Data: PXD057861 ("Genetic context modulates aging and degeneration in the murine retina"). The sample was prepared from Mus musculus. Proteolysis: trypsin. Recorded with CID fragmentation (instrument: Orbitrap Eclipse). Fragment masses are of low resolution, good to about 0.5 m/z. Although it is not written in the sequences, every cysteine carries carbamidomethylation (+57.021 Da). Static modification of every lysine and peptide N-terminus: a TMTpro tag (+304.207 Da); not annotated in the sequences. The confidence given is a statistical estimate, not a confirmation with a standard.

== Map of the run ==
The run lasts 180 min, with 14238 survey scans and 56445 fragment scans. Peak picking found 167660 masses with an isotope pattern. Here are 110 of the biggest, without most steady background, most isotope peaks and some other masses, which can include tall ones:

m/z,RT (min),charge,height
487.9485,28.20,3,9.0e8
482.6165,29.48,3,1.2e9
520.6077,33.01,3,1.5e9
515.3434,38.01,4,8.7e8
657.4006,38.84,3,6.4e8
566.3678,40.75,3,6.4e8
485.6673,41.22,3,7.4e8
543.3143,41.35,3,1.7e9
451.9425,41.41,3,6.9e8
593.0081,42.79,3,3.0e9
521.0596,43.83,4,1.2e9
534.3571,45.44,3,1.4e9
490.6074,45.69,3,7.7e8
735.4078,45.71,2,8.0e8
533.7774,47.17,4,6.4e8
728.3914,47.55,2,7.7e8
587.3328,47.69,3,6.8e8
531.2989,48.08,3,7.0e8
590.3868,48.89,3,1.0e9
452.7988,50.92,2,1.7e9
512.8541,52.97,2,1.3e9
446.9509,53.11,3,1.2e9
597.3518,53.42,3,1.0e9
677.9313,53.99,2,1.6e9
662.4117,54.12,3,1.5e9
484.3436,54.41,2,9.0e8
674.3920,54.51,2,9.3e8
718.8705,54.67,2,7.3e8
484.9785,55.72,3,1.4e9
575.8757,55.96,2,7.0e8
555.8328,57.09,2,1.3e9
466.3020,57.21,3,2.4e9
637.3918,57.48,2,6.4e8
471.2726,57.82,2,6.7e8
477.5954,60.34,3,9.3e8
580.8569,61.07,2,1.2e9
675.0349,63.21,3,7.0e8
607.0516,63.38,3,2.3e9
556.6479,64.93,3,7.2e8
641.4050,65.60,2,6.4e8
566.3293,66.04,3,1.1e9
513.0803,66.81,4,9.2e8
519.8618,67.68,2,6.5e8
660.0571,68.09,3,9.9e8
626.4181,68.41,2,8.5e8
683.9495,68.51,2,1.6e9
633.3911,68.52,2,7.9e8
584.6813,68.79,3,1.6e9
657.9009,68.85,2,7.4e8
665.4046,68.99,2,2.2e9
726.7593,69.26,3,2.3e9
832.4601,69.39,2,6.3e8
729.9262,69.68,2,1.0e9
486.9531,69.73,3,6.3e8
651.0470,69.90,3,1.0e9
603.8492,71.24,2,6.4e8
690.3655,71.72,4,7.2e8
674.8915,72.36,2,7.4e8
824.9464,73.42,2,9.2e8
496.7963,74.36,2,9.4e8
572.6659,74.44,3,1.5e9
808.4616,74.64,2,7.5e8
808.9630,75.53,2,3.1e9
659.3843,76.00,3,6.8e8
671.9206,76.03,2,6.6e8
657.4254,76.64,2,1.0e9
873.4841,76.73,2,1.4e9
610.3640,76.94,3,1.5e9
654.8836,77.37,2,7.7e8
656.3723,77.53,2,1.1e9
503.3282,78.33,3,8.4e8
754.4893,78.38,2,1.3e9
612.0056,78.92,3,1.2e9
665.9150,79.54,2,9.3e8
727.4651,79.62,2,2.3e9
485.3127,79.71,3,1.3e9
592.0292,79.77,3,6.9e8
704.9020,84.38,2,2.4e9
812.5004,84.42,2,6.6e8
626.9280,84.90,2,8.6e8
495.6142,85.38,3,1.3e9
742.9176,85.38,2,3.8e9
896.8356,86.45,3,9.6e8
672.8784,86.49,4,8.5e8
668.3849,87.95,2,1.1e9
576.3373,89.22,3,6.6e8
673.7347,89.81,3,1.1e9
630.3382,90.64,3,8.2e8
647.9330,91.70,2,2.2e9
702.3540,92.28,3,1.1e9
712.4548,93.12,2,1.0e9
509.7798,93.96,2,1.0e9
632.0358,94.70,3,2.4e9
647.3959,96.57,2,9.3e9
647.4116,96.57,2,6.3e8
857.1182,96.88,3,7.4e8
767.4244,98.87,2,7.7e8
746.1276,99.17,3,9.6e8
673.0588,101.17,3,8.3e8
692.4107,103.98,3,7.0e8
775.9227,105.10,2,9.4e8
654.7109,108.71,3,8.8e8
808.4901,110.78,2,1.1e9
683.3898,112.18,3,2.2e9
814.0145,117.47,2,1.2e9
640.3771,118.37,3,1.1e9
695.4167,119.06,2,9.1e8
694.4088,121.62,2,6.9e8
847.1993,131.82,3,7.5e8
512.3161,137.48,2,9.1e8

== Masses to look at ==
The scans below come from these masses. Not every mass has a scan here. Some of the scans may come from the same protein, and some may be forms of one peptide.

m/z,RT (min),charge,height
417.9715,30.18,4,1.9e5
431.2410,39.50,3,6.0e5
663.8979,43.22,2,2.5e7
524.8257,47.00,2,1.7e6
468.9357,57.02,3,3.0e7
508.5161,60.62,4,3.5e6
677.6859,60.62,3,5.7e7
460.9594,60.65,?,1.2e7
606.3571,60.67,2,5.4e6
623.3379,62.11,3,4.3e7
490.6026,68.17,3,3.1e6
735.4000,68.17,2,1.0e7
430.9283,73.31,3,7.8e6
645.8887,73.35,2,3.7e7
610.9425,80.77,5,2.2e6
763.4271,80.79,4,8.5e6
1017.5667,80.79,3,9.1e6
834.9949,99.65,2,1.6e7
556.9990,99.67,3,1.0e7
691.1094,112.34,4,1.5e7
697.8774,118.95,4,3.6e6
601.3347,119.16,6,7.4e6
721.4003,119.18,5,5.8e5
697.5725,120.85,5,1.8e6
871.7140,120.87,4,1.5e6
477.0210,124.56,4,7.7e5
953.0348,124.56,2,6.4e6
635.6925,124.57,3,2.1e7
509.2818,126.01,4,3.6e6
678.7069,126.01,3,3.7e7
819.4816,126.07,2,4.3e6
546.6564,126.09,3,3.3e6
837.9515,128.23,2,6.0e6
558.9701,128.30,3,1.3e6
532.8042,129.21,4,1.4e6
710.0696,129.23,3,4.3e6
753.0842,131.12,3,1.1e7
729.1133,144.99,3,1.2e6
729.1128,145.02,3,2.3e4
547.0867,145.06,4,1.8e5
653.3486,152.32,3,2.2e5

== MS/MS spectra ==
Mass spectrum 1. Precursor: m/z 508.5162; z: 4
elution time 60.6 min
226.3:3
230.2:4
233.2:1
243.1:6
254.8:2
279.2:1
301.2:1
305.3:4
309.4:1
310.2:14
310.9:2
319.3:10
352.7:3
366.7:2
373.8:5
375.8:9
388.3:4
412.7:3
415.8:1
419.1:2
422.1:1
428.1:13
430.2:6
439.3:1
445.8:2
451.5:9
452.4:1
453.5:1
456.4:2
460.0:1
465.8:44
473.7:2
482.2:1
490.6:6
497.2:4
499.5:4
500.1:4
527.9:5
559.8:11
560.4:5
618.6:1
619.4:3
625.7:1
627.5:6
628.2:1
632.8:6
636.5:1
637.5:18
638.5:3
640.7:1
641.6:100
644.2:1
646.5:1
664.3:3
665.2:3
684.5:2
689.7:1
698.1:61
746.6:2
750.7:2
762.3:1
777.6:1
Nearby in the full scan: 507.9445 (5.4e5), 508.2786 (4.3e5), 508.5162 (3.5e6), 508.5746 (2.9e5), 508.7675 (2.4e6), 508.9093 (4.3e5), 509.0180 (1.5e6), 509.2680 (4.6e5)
Plausible peptides:
1) HFDADGNGYIEGK | high
Protein: Calretinin (Calb2, Q08331)
Annotation: 641.6 b9 2+, 698.1 b10 2+, 637.5 y3, 559.8 b8 2+, 319.3 y3 2+, 375.8 y4 2+, 451.5 y1, 388.3 b4 2+, 664.3 y10 2+, 619.4 y3-H2O, 638.5 y3 13C, 445.8 b5 2+, 452.4 y1 13C

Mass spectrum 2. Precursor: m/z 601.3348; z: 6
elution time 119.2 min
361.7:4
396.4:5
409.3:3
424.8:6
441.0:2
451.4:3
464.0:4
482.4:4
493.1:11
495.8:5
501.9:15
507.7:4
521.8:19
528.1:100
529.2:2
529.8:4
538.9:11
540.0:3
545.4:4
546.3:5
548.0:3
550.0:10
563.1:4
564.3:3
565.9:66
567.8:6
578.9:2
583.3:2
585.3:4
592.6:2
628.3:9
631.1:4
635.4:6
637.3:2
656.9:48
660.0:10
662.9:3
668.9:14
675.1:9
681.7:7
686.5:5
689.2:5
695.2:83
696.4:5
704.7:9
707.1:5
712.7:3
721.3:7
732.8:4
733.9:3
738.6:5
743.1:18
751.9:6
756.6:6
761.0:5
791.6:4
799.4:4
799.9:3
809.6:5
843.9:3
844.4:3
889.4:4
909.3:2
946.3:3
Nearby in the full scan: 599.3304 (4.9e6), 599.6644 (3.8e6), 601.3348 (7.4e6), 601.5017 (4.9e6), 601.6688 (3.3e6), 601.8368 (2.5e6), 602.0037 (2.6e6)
Plausible peptides:
1) DGSASGTTLLEALDCILPPTRPTDKPLR | fairly high
Protein: Elongation factor 1-alpha 1 (Eef1a1, P10126)
Annotation: 695.2 y15 3+, 565.9 y7 2+, 656.9 y14 3+, 743.1 y10 2+, 668.9 b11 2+, 635.4 b4, 564.3 b3

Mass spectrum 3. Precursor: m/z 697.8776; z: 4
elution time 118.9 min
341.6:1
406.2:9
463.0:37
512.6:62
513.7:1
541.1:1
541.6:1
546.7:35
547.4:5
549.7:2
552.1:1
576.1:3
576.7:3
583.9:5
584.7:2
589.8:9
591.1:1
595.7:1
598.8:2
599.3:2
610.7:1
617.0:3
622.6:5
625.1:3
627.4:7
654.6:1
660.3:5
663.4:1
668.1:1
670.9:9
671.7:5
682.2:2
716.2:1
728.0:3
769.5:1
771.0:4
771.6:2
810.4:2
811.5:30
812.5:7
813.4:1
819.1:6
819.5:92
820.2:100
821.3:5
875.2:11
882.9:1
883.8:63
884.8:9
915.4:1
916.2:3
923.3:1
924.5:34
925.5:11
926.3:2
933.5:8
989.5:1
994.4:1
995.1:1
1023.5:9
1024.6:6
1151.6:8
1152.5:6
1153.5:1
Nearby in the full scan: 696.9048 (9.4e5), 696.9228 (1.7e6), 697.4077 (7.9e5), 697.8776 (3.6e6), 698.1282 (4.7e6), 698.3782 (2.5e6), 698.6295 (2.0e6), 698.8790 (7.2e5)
Plausible peptides:
1) DMMELVQPSISGVDLDKFR | high
Protein: Secretagogin (Scgn, Q91WD9)
Annotation: 819.5 y12 2+, 883.8 y13 2+, 512.6 b6 2+, 463.0 b5 2+, 546.7 y12 3+, 924.5 b5, 811.5 b4, 925.5 b5 13C, 589.8 y13 3+ or y7-H2O 2+, 670.9 y9 2+, 1023.5 b6, 406.2 b4 2+, 1151.6 b7, 812.5 b4 13C, 1024.6 b6 13C, 1152.5 b7 13C, 622.6 y14 3+, 771.0 y11 2+, 682.2 b3, 598.8 y7 2+

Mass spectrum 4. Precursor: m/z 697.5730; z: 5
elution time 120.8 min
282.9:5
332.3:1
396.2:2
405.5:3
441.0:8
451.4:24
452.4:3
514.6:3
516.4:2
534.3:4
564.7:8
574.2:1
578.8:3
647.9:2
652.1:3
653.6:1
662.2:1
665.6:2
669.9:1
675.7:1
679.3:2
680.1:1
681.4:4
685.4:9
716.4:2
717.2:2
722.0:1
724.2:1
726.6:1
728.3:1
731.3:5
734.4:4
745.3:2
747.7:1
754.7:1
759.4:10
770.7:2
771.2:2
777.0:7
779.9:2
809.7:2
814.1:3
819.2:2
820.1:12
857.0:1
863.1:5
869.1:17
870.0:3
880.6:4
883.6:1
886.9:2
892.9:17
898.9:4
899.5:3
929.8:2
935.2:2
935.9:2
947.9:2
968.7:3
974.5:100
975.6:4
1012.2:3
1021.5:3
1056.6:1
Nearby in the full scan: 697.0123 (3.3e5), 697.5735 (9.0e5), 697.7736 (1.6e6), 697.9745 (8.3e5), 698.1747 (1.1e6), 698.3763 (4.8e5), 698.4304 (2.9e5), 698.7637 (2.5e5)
Plausible peptides:
1) AGTFQAFEQFGQQLLAHGHYASPEIK | high
Protein: Spectrin alpha chain, non-erythrocytic 1 (Sptan1, P16546)
Annotation: 974.5 b24 3+, 451.4 y1, 869.1 y20 3+, 892.9 y21 3+ or b22-H2O 3+, 820.1 y19 3+, 685.4 y16 3+, 441.0 b6 2+, 282.9 y2 2+, 880.6 b6, 534.3 b3, 681.4 b4, 452.4 y1 13C, 809.7 b5

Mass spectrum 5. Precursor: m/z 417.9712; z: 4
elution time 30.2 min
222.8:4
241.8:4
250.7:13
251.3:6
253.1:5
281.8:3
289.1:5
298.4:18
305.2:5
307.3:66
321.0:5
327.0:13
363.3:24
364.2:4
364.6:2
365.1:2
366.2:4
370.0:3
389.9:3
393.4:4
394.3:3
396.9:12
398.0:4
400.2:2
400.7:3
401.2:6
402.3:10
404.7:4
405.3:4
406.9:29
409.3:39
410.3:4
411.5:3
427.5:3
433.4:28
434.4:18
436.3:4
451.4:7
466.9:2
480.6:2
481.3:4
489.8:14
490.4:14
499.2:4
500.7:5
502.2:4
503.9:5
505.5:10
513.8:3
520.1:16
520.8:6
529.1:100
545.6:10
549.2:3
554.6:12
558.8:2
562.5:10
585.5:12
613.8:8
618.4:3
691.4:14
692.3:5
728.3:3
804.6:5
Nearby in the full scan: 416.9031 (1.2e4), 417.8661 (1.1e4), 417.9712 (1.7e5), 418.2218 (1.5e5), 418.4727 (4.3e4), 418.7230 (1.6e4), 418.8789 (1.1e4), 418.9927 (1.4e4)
Plausible peptides:
1) EQELHDIHSTR | high
Protein: Neuronal membrane glycoprotein M6-a (Gpm6a, P35802)
Annotation: 529.1 b6 2+, 307.3 y5 2+, 433.4 y7 2+, 363.3 y3, 298.4 y5-H2O 2+, 520.1 b6-H2O 2+, 691.4 b3, 489.8 y8 2+, 250.7 y4 2+, 327.0 y8 3+, 554.6 y9 2+, 585.5 b7 2+, 545.6 y9-H2O 2+, 562.5 b2, 692.3 b3 13C, 804.6 b4, 364.2 y3 13C, 618.4 y10 2+

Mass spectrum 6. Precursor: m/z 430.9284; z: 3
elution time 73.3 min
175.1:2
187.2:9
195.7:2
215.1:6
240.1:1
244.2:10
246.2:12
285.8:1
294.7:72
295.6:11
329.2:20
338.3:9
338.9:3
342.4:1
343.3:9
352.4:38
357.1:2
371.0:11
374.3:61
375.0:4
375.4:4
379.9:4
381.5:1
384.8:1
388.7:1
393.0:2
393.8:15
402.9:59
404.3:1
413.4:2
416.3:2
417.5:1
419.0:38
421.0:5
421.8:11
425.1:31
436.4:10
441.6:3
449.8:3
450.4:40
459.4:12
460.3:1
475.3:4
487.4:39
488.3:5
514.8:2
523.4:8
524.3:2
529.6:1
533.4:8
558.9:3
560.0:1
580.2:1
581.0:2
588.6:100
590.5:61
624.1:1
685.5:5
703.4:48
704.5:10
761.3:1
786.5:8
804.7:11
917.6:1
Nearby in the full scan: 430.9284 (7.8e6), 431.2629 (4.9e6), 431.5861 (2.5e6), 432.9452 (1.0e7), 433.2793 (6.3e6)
Plausible peptides:
1) IDGITIQAR | high
Protein: Spectrin alpha chain, non-erythrocytic 1 (Sptan1, P16546)
Annotation: 588.6 y5, 294.7 y5 2+, 374.3 y3, 590.5 b3, 402.9 b5 2+, 703.4 b4, 450.4 b6-H2O 2+, 487.4 y4, 352.4 b4 2+, 425.1 p-H2O 3+, 393.8 b5-H2O 2+, 459.4 b6 2+, 246.2 y2, 371.0 y7-H2O 2+, 804.7 b5, 704.5 b4 13C, 244.2 y4 2+, 523.4 b7 2+, 533.4 b2, 488.3 y4 13C, 685.5 b4-H2O, 379.9 y7 2+, 558.9 b8 2+

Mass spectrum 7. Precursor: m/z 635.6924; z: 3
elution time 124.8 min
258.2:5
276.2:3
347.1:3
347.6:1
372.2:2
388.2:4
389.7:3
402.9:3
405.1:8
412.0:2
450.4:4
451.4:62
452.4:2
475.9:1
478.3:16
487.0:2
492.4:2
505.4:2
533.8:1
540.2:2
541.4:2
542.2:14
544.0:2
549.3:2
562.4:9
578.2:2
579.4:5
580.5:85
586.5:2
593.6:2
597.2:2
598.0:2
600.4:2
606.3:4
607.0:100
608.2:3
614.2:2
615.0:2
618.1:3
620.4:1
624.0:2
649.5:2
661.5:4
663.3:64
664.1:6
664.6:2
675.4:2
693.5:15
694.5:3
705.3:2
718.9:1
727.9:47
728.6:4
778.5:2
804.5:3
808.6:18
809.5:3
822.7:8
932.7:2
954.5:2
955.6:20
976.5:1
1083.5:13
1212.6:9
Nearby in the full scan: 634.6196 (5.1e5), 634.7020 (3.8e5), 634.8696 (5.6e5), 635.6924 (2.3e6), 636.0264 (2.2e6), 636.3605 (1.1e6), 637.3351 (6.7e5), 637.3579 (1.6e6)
Plausible peptides:
1) LENFFQELEK | high
Protein: Calretinin (Calb2, Q08331)
Annotation: 607.0 b7 2+, 580.5 y2, 663.3 b8 2+, 451.4 y1, 727.9 b9 2+, 955.6 b5, 808.6 b4, 478.3 b5 2+, 693.5 y3, 542.2 b6 2+, 1083.5 b6, 1212.6 b7, 562.4 y2-H2O, 405.1 b4 2+, 822.7 y4, 661.5 b3, 804.5 y4-H2O, 809.5 b4 13C, 694.5 y3 13C, 549.3 y6 2+, 452.4 y1 13C

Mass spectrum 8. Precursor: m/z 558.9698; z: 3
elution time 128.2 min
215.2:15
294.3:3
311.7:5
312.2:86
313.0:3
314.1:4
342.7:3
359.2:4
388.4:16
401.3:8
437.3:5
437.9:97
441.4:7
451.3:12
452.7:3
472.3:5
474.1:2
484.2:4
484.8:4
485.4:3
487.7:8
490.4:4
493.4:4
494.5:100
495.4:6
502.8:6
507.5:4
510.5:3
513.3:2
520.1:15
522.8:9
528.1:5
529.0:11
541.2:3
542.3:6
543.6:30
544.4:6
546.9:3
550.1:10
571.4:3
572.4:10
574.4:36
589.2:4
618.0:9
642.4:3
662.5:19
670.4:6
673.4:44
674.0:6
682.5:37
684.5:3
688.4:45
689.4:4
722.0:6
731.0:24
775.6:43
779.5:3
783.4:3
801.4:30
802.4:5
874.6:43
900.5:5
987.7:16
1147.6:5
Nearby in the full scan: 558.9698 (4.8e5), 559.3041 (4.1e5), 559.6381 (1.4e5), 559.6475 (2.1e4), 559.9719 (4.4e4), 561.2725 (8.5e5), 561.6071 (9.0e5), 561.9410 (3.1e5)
Plausible peptides:
1) DLEIVLCSEPPV | high
Protein: Calretinin (Calb2, Q08331)
Annotation: 494.5 b6 2+, 437.9 b5 2+, 312.2 y3, 688.4 y6, 673.4 b9-H2O 2+, 775.6 b4, 874.6 b5, 682.5 b9 2+, 574.4 b7 2+, 801.4 y7, 731.0 b10 2+, 662.5 b3, 987.7 b6, 388.4 b4 2+, 215.2 y2, 618.0 b8 2+, 441.4 y4, 670.4 y6-H2O, 722.0 b10-H2O 2+, 900.5 y8, 1147.6 b7, 802.4 y7 13C, 689.4 y6 13C, 783.4 y7-H2O, 294.3 y3-H2O, 779.5 b11 2+

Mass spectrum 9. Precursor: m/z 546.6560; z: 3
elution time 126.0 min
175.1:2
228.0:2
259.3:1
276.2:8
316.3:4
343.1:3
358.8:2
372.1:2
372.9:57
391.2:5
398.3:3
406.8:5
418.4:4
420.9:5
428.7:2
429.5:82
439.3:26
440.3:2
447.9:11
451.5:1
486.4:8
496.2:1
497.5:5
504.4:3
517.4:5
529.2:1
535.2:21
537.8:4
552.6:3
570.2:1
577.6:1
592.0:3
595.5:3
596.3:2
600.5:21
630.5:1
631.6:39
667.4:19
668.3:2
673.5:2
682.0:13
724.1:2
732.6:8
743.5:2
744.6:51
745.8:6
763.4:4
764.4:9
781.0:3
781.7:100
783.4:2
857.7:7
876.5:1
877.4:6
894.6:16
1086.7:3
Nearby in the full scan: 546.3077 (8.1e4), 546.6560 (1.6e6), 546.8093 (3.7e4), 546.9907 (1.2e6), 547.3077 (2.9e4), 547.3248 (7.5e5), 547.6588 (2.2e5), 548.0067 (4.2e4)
Plausible peptides:
1) IVNLLNDLYTR | high
Protein: Guanylate cyclase soluble subunit beta-1 (Gucy1b1, O54865)
Annotation: 781.7 y6, 429.5 b5 2+, 372.9 b4 2+, 744.6 b4, 631.6 b3, 439.3 y3, 535.2 b7-H2O 2+, 600.5 b8 2+, 667.4 y5, 894.6 y7, 682.0 b9 2+, 447.9 y7 2+, 764.4 y6-NH3, 486.4 b6 2+, 276.2 y2, 732.6 b10 2+, 857.7 b5, 745.8 b4 13C, 391.2 y6 2+, 517.4 b2, 418.4 b1, 504.4 y8 2+, 1086.7 b7, 440.3 y3 13C, 668.3 y5 13C

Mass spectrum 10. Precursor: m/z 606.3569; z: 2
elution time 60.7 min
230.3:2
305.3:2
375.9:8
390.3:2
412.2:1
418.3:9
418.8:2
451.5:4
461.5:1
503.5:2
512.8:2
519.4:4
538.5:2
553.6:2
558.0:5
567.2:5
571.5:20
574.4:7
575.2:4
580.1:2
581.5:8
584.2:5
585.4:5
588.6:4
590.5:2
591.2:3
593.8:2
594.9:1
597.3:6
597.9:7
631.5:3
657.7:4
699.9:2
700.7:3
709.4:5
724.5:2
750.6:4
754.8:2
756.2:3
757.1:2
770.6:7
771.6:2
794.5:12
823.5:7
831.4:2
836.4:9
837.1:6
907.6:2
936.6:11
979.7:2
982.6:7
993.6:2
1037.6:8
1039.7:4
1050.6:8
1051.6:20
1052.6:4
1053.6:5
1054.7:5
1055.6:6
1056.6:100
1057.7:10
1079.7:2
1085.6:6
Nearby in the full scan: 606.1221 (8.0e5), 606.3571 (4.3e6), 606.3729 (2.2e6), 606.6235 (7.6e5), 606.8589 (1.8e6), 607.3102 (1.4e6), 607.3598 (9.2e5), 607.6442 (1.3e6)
Plausible peptides:
1) LYQNLTR | high
Protein: Spectrin alpha chain, non-erythrocytic 1 (Sptan1, P16546)
Annotation: 794.5 y6, 936.6 b5, 418.3 b1, 581.5 b2, 1037.6 b6, 823.5 b4, 709.4 b3, 631.5 y5, 390.3 a1

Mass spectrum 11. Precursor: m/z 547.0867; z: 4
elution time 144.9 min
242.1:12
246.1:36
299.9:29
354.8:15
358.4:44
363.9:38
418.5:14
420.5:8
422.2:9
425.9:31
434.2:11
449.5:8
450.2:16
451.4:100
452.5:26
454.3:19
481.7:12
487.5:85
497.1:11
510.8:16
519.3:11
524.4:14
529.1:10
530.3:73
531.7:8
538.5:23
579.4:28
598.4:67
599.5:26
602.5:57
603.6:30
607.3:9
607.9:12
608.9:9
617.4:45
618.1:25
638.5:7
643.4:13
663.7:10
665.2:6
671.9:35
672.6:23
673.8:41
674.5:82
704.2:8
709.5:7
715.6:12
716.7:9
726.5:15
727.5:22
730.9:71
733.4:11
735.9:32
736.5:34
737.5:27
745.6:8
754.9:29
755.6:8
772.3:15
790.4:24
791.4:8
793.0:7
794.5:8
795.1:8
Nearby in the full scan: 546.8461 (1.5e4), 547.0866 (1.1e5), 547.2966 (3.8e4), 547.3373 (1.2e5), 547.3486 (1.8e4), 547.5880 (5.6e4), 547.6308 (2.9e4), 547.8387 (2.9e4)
Plausible peptides:
1) ILALQENFLLQFK | high
Protein: Secretagogin (Scgn, Q91WD9)
Annotation: 451.4 y1, 730.9 b10 2+, 598.4 y2, 602.5 b3, 617.4 b8 2+, 673.8 b9 2+, 363.9 y3 2+, 671.9 y8 2+, 735.9 y9 2+, 603.6 b3 13C, 599.5 y2 13C, 452.5 y1 13C, 726.5 y3, 418.5 b1, 715.6 b4, 794.5 b11 2+, 420.5 y4 2+, 709.5 y3-NH3, 793.0 y10 2+, 665.2 b9-H2O 2+

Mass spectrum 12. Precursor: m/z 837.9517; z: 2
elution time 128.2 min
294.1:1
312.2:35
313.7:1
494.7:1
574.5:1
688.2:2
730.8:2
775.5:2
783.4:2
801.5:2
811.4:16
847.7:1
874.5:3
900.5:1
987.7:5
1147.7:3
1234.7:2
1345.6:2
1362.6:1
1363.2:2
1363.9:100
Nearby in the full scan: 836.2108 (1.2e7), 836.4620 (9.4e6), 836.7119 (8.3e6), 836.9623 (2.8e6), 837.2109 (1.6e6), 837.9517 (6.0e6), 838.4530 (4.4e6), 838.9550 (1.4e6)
The same neutral mass as scan 8, at another charge and at about the same time. Recurring here: that scan's b4, b5, b6, b7, y3, y6, y7 and y8.
Plausible peptides:
1) DLEIVLCSEPPV | high
Protein: Calretinin (Calb2, Q08331)
Annotation: 1363.9 b9, 312.2 y3, 987.7 b6, 874.5 b5, 1147.7 b7, 801.5 y7, 688.2 y6, 1345.6 b9-H2O, 1234.7 b8, 775.5 b4, 900.5 y8

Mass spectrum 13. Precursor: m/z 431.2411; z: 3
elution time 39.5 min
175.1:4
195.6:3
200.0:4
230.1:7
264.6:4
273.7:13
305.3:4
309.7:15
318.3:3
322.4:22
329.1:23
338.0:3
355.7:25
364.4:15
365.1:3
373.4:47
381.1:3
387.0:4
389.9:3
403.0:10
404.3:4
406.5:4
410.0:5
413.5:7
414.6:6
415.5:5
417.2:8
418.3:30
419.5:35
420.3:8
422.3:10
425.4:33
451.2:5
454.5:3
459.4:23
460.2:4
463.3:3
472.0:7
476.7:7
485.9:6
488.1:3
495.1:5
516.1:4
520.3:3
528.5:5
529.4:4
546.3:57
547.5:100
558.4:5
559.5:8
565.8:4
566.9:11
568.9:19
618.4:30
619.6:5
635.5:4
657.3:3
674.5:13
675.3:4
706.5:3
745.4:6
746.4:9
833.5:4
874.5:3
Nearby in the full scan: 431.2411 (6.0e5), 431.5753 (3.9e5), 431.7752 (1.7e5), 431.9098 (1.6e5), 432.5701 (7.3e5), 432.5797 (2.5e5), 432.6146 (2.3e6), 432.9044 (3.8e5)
Plausible peptides:
1) LEAQSHFR | high
Protein: Spectrin alpha chain, non-erythrocytic 1 (Sptan1, P16546)
Annotation: 547.5 b2, 546.3 y4, 373.4 y6 2+, 425.4 p-H2O 3+, 418.3 b1, 618.4 b3, 329.1 y5-H2O 2+ or y5-NH3 2+, 459.4 y3, 322.4 y2, 364.4 y6-H2O 2+, 273.7 y4 2+, 674.5 y5, 746.4 b4, 559.5 b7 2+, 745.4 y6, 485.9 b6 2+, 619.6 b3 13C, 175.1 y1, 833.5 b5, 675.3 y5 13C, 874.5 y7, 338.0 y5 2+

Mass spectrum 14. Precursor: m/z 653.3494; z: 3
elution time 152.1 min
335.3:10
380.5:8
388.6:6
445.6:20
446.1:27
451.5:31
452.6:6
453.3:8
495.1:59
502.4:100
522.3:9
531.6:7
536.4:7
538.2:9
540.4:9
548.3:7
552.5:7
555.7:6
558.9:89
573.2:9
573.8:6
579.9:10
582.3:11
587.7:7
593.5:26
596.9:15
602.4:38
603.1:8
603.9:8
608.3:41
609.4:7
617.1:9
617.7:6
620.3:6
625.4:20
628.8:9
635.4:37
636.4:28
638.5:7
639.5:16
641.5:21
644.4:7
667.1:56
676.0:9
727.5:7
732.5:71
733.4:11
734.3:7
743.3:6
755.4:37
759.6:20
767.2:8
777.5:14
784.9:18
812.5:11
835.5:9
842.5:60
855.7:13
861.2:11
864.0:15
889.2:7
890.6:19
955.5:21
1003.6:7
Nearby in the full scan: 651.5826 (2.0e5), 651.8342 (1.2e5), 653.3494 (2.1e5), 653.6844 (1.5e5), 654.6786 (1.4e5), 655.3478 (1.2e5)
Plausible peptides:
1) VNGALMLLSFLCCR | high
Protein: Ceramide synthase (Tlcd3b, Q7TNV1)
Annotation: 502.4 b7 2+, 558.9 b8 2+, 732.5 b11 2+, 842.5 y6, 495.1 y3, 667.1 b10-H2O 2+, 608.3 y4, 602.4 b9 2+, 755.4 y5, 593.5 b9-H2O 2+, 955.5 y7, 759.6 b5, 890.6 b6, 812.5 b12 2+, 335.3 y2, 676.0 b10 2+, 1003.6 b7, 609.4 y4 13C

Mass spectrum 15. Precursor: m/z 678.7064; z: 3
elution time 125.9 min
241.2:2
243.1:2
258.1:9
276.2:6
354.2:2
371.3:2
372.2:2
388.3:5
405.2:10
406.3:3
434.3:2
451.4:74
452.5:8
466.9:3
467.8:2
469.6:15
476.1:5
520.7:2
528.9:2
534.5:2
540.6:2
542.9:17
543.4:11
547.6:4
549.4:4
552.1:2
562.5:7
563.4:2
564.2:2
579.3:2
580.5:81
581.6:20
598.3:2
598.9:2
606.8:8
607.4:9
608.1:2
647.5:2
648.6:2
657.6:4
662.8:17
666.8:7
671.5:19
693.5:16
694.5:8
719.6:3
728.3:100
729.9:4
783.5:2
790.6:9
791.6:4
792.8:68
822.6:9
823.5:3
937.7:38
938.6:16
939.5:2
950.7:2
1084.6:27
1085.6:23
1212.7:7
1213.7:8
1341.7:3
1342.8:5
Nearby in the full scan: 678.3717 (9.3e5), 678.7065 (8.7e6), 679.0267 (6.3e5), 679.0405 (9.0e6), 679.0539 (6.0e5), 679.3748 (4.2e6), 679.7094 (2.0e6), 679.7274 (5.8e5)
Against scan 7, the neutral mass is about 129.04 Da heavier. Shared peaks include scan 7's y1, y2, y3, y4 and y6 2+. Shifted by that mass, divided by the ion's charge: that scan's b3 to 790.6 (b4 here), b4 to 937.7 (b5 here), b4 2+ to 469.6 (b5 2+ here), b5 to 1084.6 (b6 here), b5 2+ to 542.9 (b6 2+ here).
Plausible peptides:
1) ELENFFQELEK | high
Protein: Calretinin (Calb2, Q08331)
Annotation: 728.3 b9 2+, 580.5 y2, 451.4 y1, 792.8 b10 2+, 937.7 b5, 1084.6 b6, 1085.6 b6 13C, 581.6 y2 13C, 542.9 b6 2+, 693.5 y3, 938.6 b5 13C, 469.6 b5 2+, 822.6 y4, 790.6 b4, 452.5 y1 13C, 694.5 y3 13C, 606.8 b7 2+, 562.5 y2-H2O, 1212.7 b7, 476.1 y5 2+, 791.6 b4 13C, 549.4 y6 2+, 466.9 y5-H2O 2+, 823.5 y4 13C, 1341.7 b8, 540.6 y6-H2O 2+, 950.7 y5

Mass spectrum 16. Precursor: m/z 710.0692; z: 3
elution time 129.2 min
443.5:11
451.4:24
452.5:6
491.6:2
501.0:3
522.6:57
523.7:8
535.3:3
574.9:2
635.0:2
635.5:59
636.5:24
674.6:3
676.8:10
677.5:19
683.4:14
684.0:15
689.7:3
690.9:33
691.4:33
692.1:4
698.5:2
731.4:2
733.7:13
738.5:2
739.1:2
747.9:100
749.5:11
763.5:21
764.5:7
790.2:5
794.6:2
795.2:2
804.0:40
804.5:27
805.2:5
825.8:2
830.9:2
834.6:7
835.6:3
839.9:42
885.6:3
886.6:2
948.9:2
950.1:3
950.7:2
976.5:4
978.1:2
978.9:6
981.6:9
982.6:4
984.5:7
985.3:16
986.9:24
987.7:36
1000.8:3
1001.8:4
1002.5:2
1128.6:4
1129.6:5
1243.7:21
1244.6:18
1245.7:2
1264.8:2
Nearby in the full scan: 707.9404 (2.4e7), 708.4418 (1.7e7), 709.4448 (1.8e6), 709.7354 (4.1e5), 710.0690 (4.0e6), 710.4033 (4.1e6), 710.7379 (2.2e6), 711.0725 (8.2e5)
Plausible peptides:
1) TELDAFFDHLLAK | high
Protein: Secretagogin (Scgn, Q91WD9)
Annotation: 635.5 y3, 522.6 y2, 839.9 b12 2+, 804.0 b11 2+, 690.9 b9 2+, 636.5 y3 13C, 451.4 y1, 763.5 b4, 1243.7 b8, 1244.6 b8 13C, 683.4 y9 2+, 443.5 y5 2+, 981.6 b6, 523.7 y2 13C, 834.6 b5, 764.5 b4 13C, 452.5 y1 13C, 982.6 b6 13C, 1128.6 b7, 885.6 y5, 501.0 y6 2+, 835.6 b5 13C, 1000.8 y6, 535.3 b2, 738.5 b10-H2O 2+, 886.6 y5 13C

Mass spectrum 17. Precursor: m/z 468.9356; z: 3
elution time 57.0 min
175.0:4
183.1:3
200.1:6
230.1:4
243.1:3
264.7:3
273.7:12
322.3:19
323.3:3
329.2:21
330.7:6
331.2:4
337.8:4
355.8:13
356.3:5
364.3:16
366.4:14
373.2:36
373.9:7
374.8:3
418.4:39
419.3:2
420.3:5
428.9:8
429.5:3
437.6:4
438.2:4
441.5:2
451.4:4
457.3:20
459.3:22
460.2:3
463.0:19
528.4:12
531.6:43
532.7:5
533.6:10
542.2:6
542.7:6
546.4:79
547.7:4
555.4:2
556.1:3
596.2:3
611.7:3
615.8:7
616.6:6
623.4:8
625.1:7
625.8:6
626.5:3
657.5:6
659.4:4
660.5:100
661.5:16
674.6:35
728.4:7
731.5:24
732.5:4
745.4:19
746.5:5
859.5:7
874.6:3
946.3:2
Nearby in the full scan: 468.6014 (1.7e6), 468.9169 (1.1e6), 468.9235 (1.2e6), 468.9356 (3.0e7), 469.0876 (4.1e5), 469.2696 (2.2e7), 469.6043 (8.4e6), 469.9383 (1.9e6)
Relative to scan 13, the neutral mass is about 113.08 Da heavier. Recurring here: that scan's y3, y4, y4 2+, y5, y5 2+, y6, y6 2+ and y7. Shifted by that mass: scan 13's b2 to 660.5 (b3 here), b3 to 731.5 (b4 here), b4 to 859.5 (b5 here).
Plausible peptides:
1) LLEAQSHFR | high
Protein: Spectrin alpha chain, non-erythrocytic 1 (Sptan1, P16546)
Annotation: 660.5 b3, 546.4 y4, 531.6 b2, 418.4 b1, 373.2 y6 2+, 674.6 y5, 731.5 b4, 459.3 y3, 745.4 y6, 322.3 y2, 463.0 p-H2O 3+, 364.3 y6-H2O 2+, 661.5 b3 13C, 366.4 b4 2+, 273.7 y4 2+, 533.6 b7-H2O 2+, 428.9 y7-H2O 2+, 859.5 b5, 532.7 b2 13C, 746.5 y6 13C, 337.8 y5 2+, 732.5 b4 13C, 874.6 y7, 460.2 y3 13C, 419.3 b1 13C

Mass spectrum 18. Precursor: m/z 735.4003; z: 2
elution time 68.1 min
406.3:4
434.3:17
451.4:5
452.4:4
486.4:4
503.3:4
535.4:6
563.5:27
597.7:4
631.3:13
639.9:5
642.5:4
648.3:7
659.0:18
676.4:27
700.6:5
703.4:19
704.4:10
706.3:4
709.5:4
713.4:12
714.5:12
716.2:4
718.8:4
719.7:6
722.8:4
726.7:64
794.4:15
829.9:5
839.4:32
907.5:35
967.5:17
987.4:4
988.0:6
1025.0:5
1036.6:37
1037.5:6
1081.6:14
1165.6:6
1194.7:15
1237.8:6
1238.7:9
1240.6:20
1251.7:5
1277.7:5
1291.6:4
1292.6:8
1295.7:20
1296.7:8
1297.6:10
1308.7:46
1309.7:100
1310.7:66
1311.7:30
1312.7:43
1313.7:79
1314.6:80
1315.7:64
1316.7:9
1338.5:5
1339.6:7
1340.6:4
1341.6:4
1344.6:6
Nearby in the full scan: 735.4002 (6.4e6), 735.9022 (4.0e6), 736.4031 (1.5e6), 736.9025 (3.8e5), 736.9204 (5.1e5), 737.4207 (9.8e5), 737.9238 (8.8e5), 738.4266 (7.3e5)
Relative to scan 10, the neutral mass is about 258.09 Da heavier. Shared peaks include scan 10's y5 and y6. Shifted by that mass: scan 10's b1 to 676.4 (b3 here), b2 to 839.4 (b4 here), b3 to 967.5 (b5 here), b4 to 1081.6 (b6 here), b5 to 1194.7 (b7 here).
Plausible peptides:
1) EELYQNLTR | high
Protein: Spectrin alpha chain, non-erythrocytic 1 (Sptan1, P16546)
Annotation: 726.7 p-H2O 2+, 1036.6 y8, 907.5 y7, 839.4 b4, 676.4 b3, 1295.7 b8, 967.5 b5, 434.3 b1, 794.4 y6, 1194.7 b7, 1081.6 b6, 631.3 y5, 1296.7 b8 13C, 648.3 a3, 1037.5 y8 13C, 535.4 a2, 1277.7 b8-H2O, 503.3 y4, 406.3 a1

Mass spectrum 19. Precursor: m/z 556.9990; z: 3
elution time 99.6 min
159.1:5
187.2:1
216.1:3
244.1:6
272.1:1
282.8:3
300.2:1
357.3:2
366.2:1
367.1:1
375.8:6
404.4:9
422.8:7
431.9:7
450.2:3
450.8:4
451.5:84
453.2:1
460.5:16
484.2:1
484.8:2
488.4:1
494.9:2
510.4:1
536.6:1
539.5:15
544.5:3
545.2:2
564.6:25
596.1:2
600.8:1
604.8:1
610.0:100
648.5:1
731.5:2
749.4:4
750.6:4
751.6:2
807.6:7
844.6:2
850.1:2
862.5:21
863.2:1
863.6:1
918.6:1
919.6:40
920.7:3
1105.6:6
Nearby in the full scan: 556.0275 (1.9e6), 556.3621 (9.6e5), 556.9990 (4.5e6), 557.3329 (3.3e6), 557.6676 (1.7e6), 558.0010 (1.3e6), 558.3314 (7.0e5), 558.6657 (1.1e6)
Plausible peptides:
1) VDETIGWIK | high
Protein: Spectrin alpha chain, non-erythrocytic 1 (Sptan1, P16546)
Annotation: 610.0 b8 2+, 451.5 y1, 919.6 b6, 564.6 y2, 862.5 b5, 460.5 b6 2+, 404.4 b1 or y4 2+, 422.8 b5-H2O 2+, 431.9 b5 2+, 807.6 y4, 1105.6 b7, 159.1 immonium W, 749.4 b4, 544.5 b7-H2O 2+, 282.8 y2 2+, 731.5 b4-H2O

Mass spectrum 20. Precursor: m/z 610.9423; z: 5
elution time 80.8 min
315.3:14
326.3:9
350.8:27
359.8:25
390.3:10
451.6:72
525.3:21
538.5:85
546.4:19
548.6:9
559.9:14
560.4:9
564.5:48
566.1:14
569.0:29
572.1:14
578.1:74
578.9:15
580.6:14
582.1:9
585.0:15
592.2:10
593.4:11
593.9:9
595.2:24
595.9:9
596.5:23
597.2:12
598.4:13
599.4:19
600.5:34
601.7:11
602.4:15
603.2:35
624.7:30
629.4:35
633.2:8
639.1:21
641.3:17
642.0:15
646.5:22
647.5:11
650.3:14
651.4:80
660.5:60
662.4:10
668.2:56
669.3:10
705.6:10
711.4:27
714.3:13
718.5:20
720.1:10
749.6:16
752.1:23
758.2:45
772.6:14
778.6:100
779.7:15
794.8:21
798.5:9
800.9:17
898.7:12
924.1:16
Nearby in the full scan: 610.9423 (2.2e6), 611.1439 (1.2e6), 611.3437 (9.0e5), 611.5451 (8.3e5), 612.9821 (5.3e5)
Plausible peptides:
1) LQTASDESYKDPTNIQLSK | high
Protein: a variant or close relative of Spectrin alpha chain, non-erythrocytic 1 (Sptan1, P16546)
Annotation: 778.6 y15 3+, 538.5 y2, 651.4 y3, 451.6 y1, 660.5 y9 2+, 668.2 y12 3+, 603.2 y8 2+, 718.5 b4, 546.4 b2, 924.1 b11 2+, 390.3 a1 or y4 2+

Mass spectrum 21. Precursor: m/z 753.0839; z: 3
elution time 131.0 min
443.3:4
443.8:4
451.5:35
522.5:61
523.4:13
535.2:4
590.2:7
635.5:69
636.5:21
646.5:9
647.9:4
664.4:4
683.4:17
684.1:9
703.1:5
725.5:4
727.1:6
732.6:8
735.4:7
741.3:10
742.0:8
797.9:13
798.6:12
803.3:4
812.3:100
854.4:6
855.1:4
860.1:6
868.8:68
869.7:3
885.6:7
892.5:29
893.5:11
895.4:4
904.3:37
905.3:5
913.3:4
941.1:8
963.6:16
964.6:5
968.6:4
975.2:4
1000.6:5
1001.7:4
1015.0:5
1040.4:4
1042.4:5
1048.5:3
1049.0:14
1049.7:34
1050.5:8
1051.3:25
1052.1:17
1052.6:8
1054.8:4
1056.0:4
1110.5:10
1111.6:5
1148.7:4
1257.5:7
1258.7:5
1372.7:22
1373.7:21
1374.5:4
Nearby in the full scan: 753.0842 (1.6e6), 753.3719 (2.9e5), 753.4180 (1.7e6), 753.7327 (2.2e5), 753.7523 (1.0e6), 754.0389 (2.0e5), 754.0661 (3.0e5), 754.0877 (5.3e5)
Relative to scan 16, this peptide measures about 129.04 Da heavier. Recurring here: that scan's y1, y2, y3, y5, y6 and y9 2+. Moved by the same mass: scan 16's b2 to 664.4 (b3 here), b4 to 892.5 (b5 here), b5 to 963.6 (b6 here), b6 to 1110.5 (b7 here), b8 to 1372.7 (b9 here).
Plausible peptides:
1) ETELDAFFDHLLAK | high
Protein: Secretagogin (Scgn, Q91WD9)
Annotation: 812.3 b11 2+, 635.5 y3, 868.8 b12 2+, 522.5 y2, 904.3 b13 2+, 451.5 y1, 892.5 b5, 1372.7 b9, 1373.7 b9 13C, 683.4 y9 2+, 963.6 b6, 797.9 y11 2+, 523.4 y2 13C, 893.5 b5 13C, 741.3 y10 2+, 1110.5 b7, 646.5 b3-H2O, 885.6 y5, 964.6 b6 13C, 1111.6 b7 13C, 1000.6 y6, 647.9 y8 2+, 664.4 b3

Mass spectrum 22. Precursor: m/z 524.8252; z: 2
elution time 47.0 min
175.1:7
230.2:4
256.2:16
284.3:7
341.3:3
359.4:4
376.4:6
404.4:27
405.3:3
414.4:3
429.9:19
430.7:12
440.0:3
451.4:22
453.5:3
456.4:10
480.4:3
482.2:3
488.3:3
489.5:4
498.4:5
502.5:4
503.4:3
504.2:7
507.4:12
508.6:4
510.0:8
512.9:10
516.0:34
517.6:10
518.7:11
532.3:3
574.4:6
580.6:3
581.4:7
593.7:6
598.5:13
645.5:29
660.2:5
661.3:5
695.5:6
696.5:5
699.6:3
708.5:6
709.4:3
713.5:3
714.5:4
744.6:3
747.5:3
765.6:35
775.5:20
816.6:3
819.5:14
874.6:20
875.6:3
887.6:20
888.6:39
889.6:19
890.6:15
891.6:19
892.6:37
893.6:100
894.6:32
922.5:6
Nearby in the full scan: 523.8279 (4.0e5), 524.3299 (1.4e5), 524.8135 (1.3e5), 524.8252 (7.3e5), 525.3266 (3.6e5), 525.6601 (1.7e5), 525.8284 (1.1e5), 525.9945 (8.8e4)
Plausible peptides:
1) VLGSNVR | fairly high
Protein: Guanylate cyclase soluble subunit beta-1 (Gucy1b1, O54865)
Annotation: 516.0 p-H2O 2+, 645.5 y6, 404.4 b1, 874.6 b6, 775.5 b5, 256.2 y2-H2O, 517.6 b2, 175.1 y1, 376.4 a1, 574.4 b3, 489.5 a2, 405.3 b1 13C, 532.3 y5, 875.6 b6 13C

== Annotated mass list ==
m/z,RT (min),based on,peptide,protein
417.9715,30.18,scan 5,EQELHDIHSTR,Gpm6a
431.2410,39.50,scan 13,LEAQSHFR,Sptan1
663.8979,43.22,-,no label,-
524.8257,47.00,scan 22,VLGSNVR,Gucy1b1
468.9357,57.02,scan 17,LLEAQSHFR,Sptan1
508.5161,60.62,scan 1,HFDADGNGYIEGK,Calb2
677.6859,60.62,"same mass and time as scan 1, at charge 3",HFDADGNGYIEGK,Calb2
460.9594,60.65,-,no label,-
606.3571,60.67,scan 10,LYQNLTR,Sptan1
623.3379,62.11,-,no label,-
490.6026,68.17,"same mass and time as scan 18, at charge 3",EELYQNLTR,Sptan1
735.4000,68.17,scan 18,EELYQNLTR,Sptan1
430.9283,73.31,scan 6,IDGITIQAR,Sptan1
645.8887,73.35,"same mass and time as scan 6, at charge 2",IDGITIQAR,Sptan1
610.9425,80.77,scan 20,LQTASDESYKDPTNIQLSK,a variant or close relative of Sptan1
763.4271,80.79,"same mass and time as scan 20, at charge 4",LQTASDESYKDPTNIQLSK,a variant or close relative of Sptan1
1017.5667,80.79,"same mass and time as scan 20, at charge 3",LQTASDESYKDPTNIQLSK,a variant or close relative of Sptan1
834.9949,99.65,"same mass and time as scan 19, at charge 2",VDETIGWIK,Sptan1
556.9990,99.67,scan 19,VDETIGWIK,Sptan1
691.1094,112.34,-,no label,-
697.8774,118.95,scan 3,DMMELVQPSISGVDLDKFR,Scgn
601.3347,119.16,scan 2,DGSASGTTLLEALDCILPPTRPTDKPLR,Eef1a1
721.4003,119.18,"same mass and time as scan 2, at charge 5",DGSASGTTLLEALDCILPPTRPTDKPLR,Eef1a1
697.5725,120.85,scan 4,AGTFQAFEQFGQQLLAHGHYASPEIK,Sptan1
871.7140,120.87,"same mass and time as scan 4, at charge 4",AGTFQAFEQFGQQLLAHGHYASPEIK,Sptan1
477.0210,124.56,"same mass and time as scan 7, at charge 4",LENFFQELEK,Calb2
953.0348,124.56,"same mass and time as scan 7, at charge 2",LENFFQELEK,Calb2
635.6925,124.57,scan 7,LENFFQELEK,Calb2
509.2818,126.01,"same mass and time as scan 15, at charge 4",ELENFFQELEK,Calb2
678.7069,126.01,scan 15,ELENFFQELEK,Calb2
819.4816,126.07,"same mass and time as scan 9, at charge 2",IVNLLNDLYTR,Gucy1b1
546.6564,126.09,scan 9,IVNLLNDLYTR,Gucy1b1
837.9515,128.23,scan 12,DLEIVLCSEPPV,Calb2
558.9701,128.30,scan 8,DLEIVLCSEPPV,Calb2
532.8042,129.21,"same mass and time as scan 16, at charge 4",TELDAFFDHLLAK,Scgn
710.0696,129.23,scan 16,TELDAFFDHLLAK,Scgn
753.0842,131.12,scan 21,ETELDAFFDHLLAK,Scgn
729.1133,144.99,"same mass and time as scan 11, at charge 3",ILALQENFLLQFK,Scgn
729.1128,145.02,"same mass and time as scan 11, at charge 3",ILALQENFLLQFK,Scgn
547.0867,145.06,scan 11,ILALQENFLLQFK,Scgn
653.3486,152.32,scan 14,VNGALMLLSFLCCR,Tlcd3b

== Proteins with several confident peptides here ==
- Scans 1, 7, 8, 12 and 15: 4 peptides of Calretinin (Calb2, Q08331). These scans cover residues 27-50 and 260-271 of its 271 residues.
- Scans 3, 11, 16 and 21: 4 peptides of Secretagogin (Scgn, Q91WD9). These scans cover residues 34-47, 177-189 and 228-246 of its 276 residues.
- Scans 4, 6, 10, 13, 17, 18, 19 and 20: 8 peptides of Spectrin alpha chain, non-erythrocytic 1 (Sptan1, P16546) or of its close relatives.
- Scans 9 and 22: 2 peptides of Guanylate cyclase soluble subunit beta-1 (Gucy1b1, O54865). These scans cover residues 89-95 and 446-456 of its 620 residues.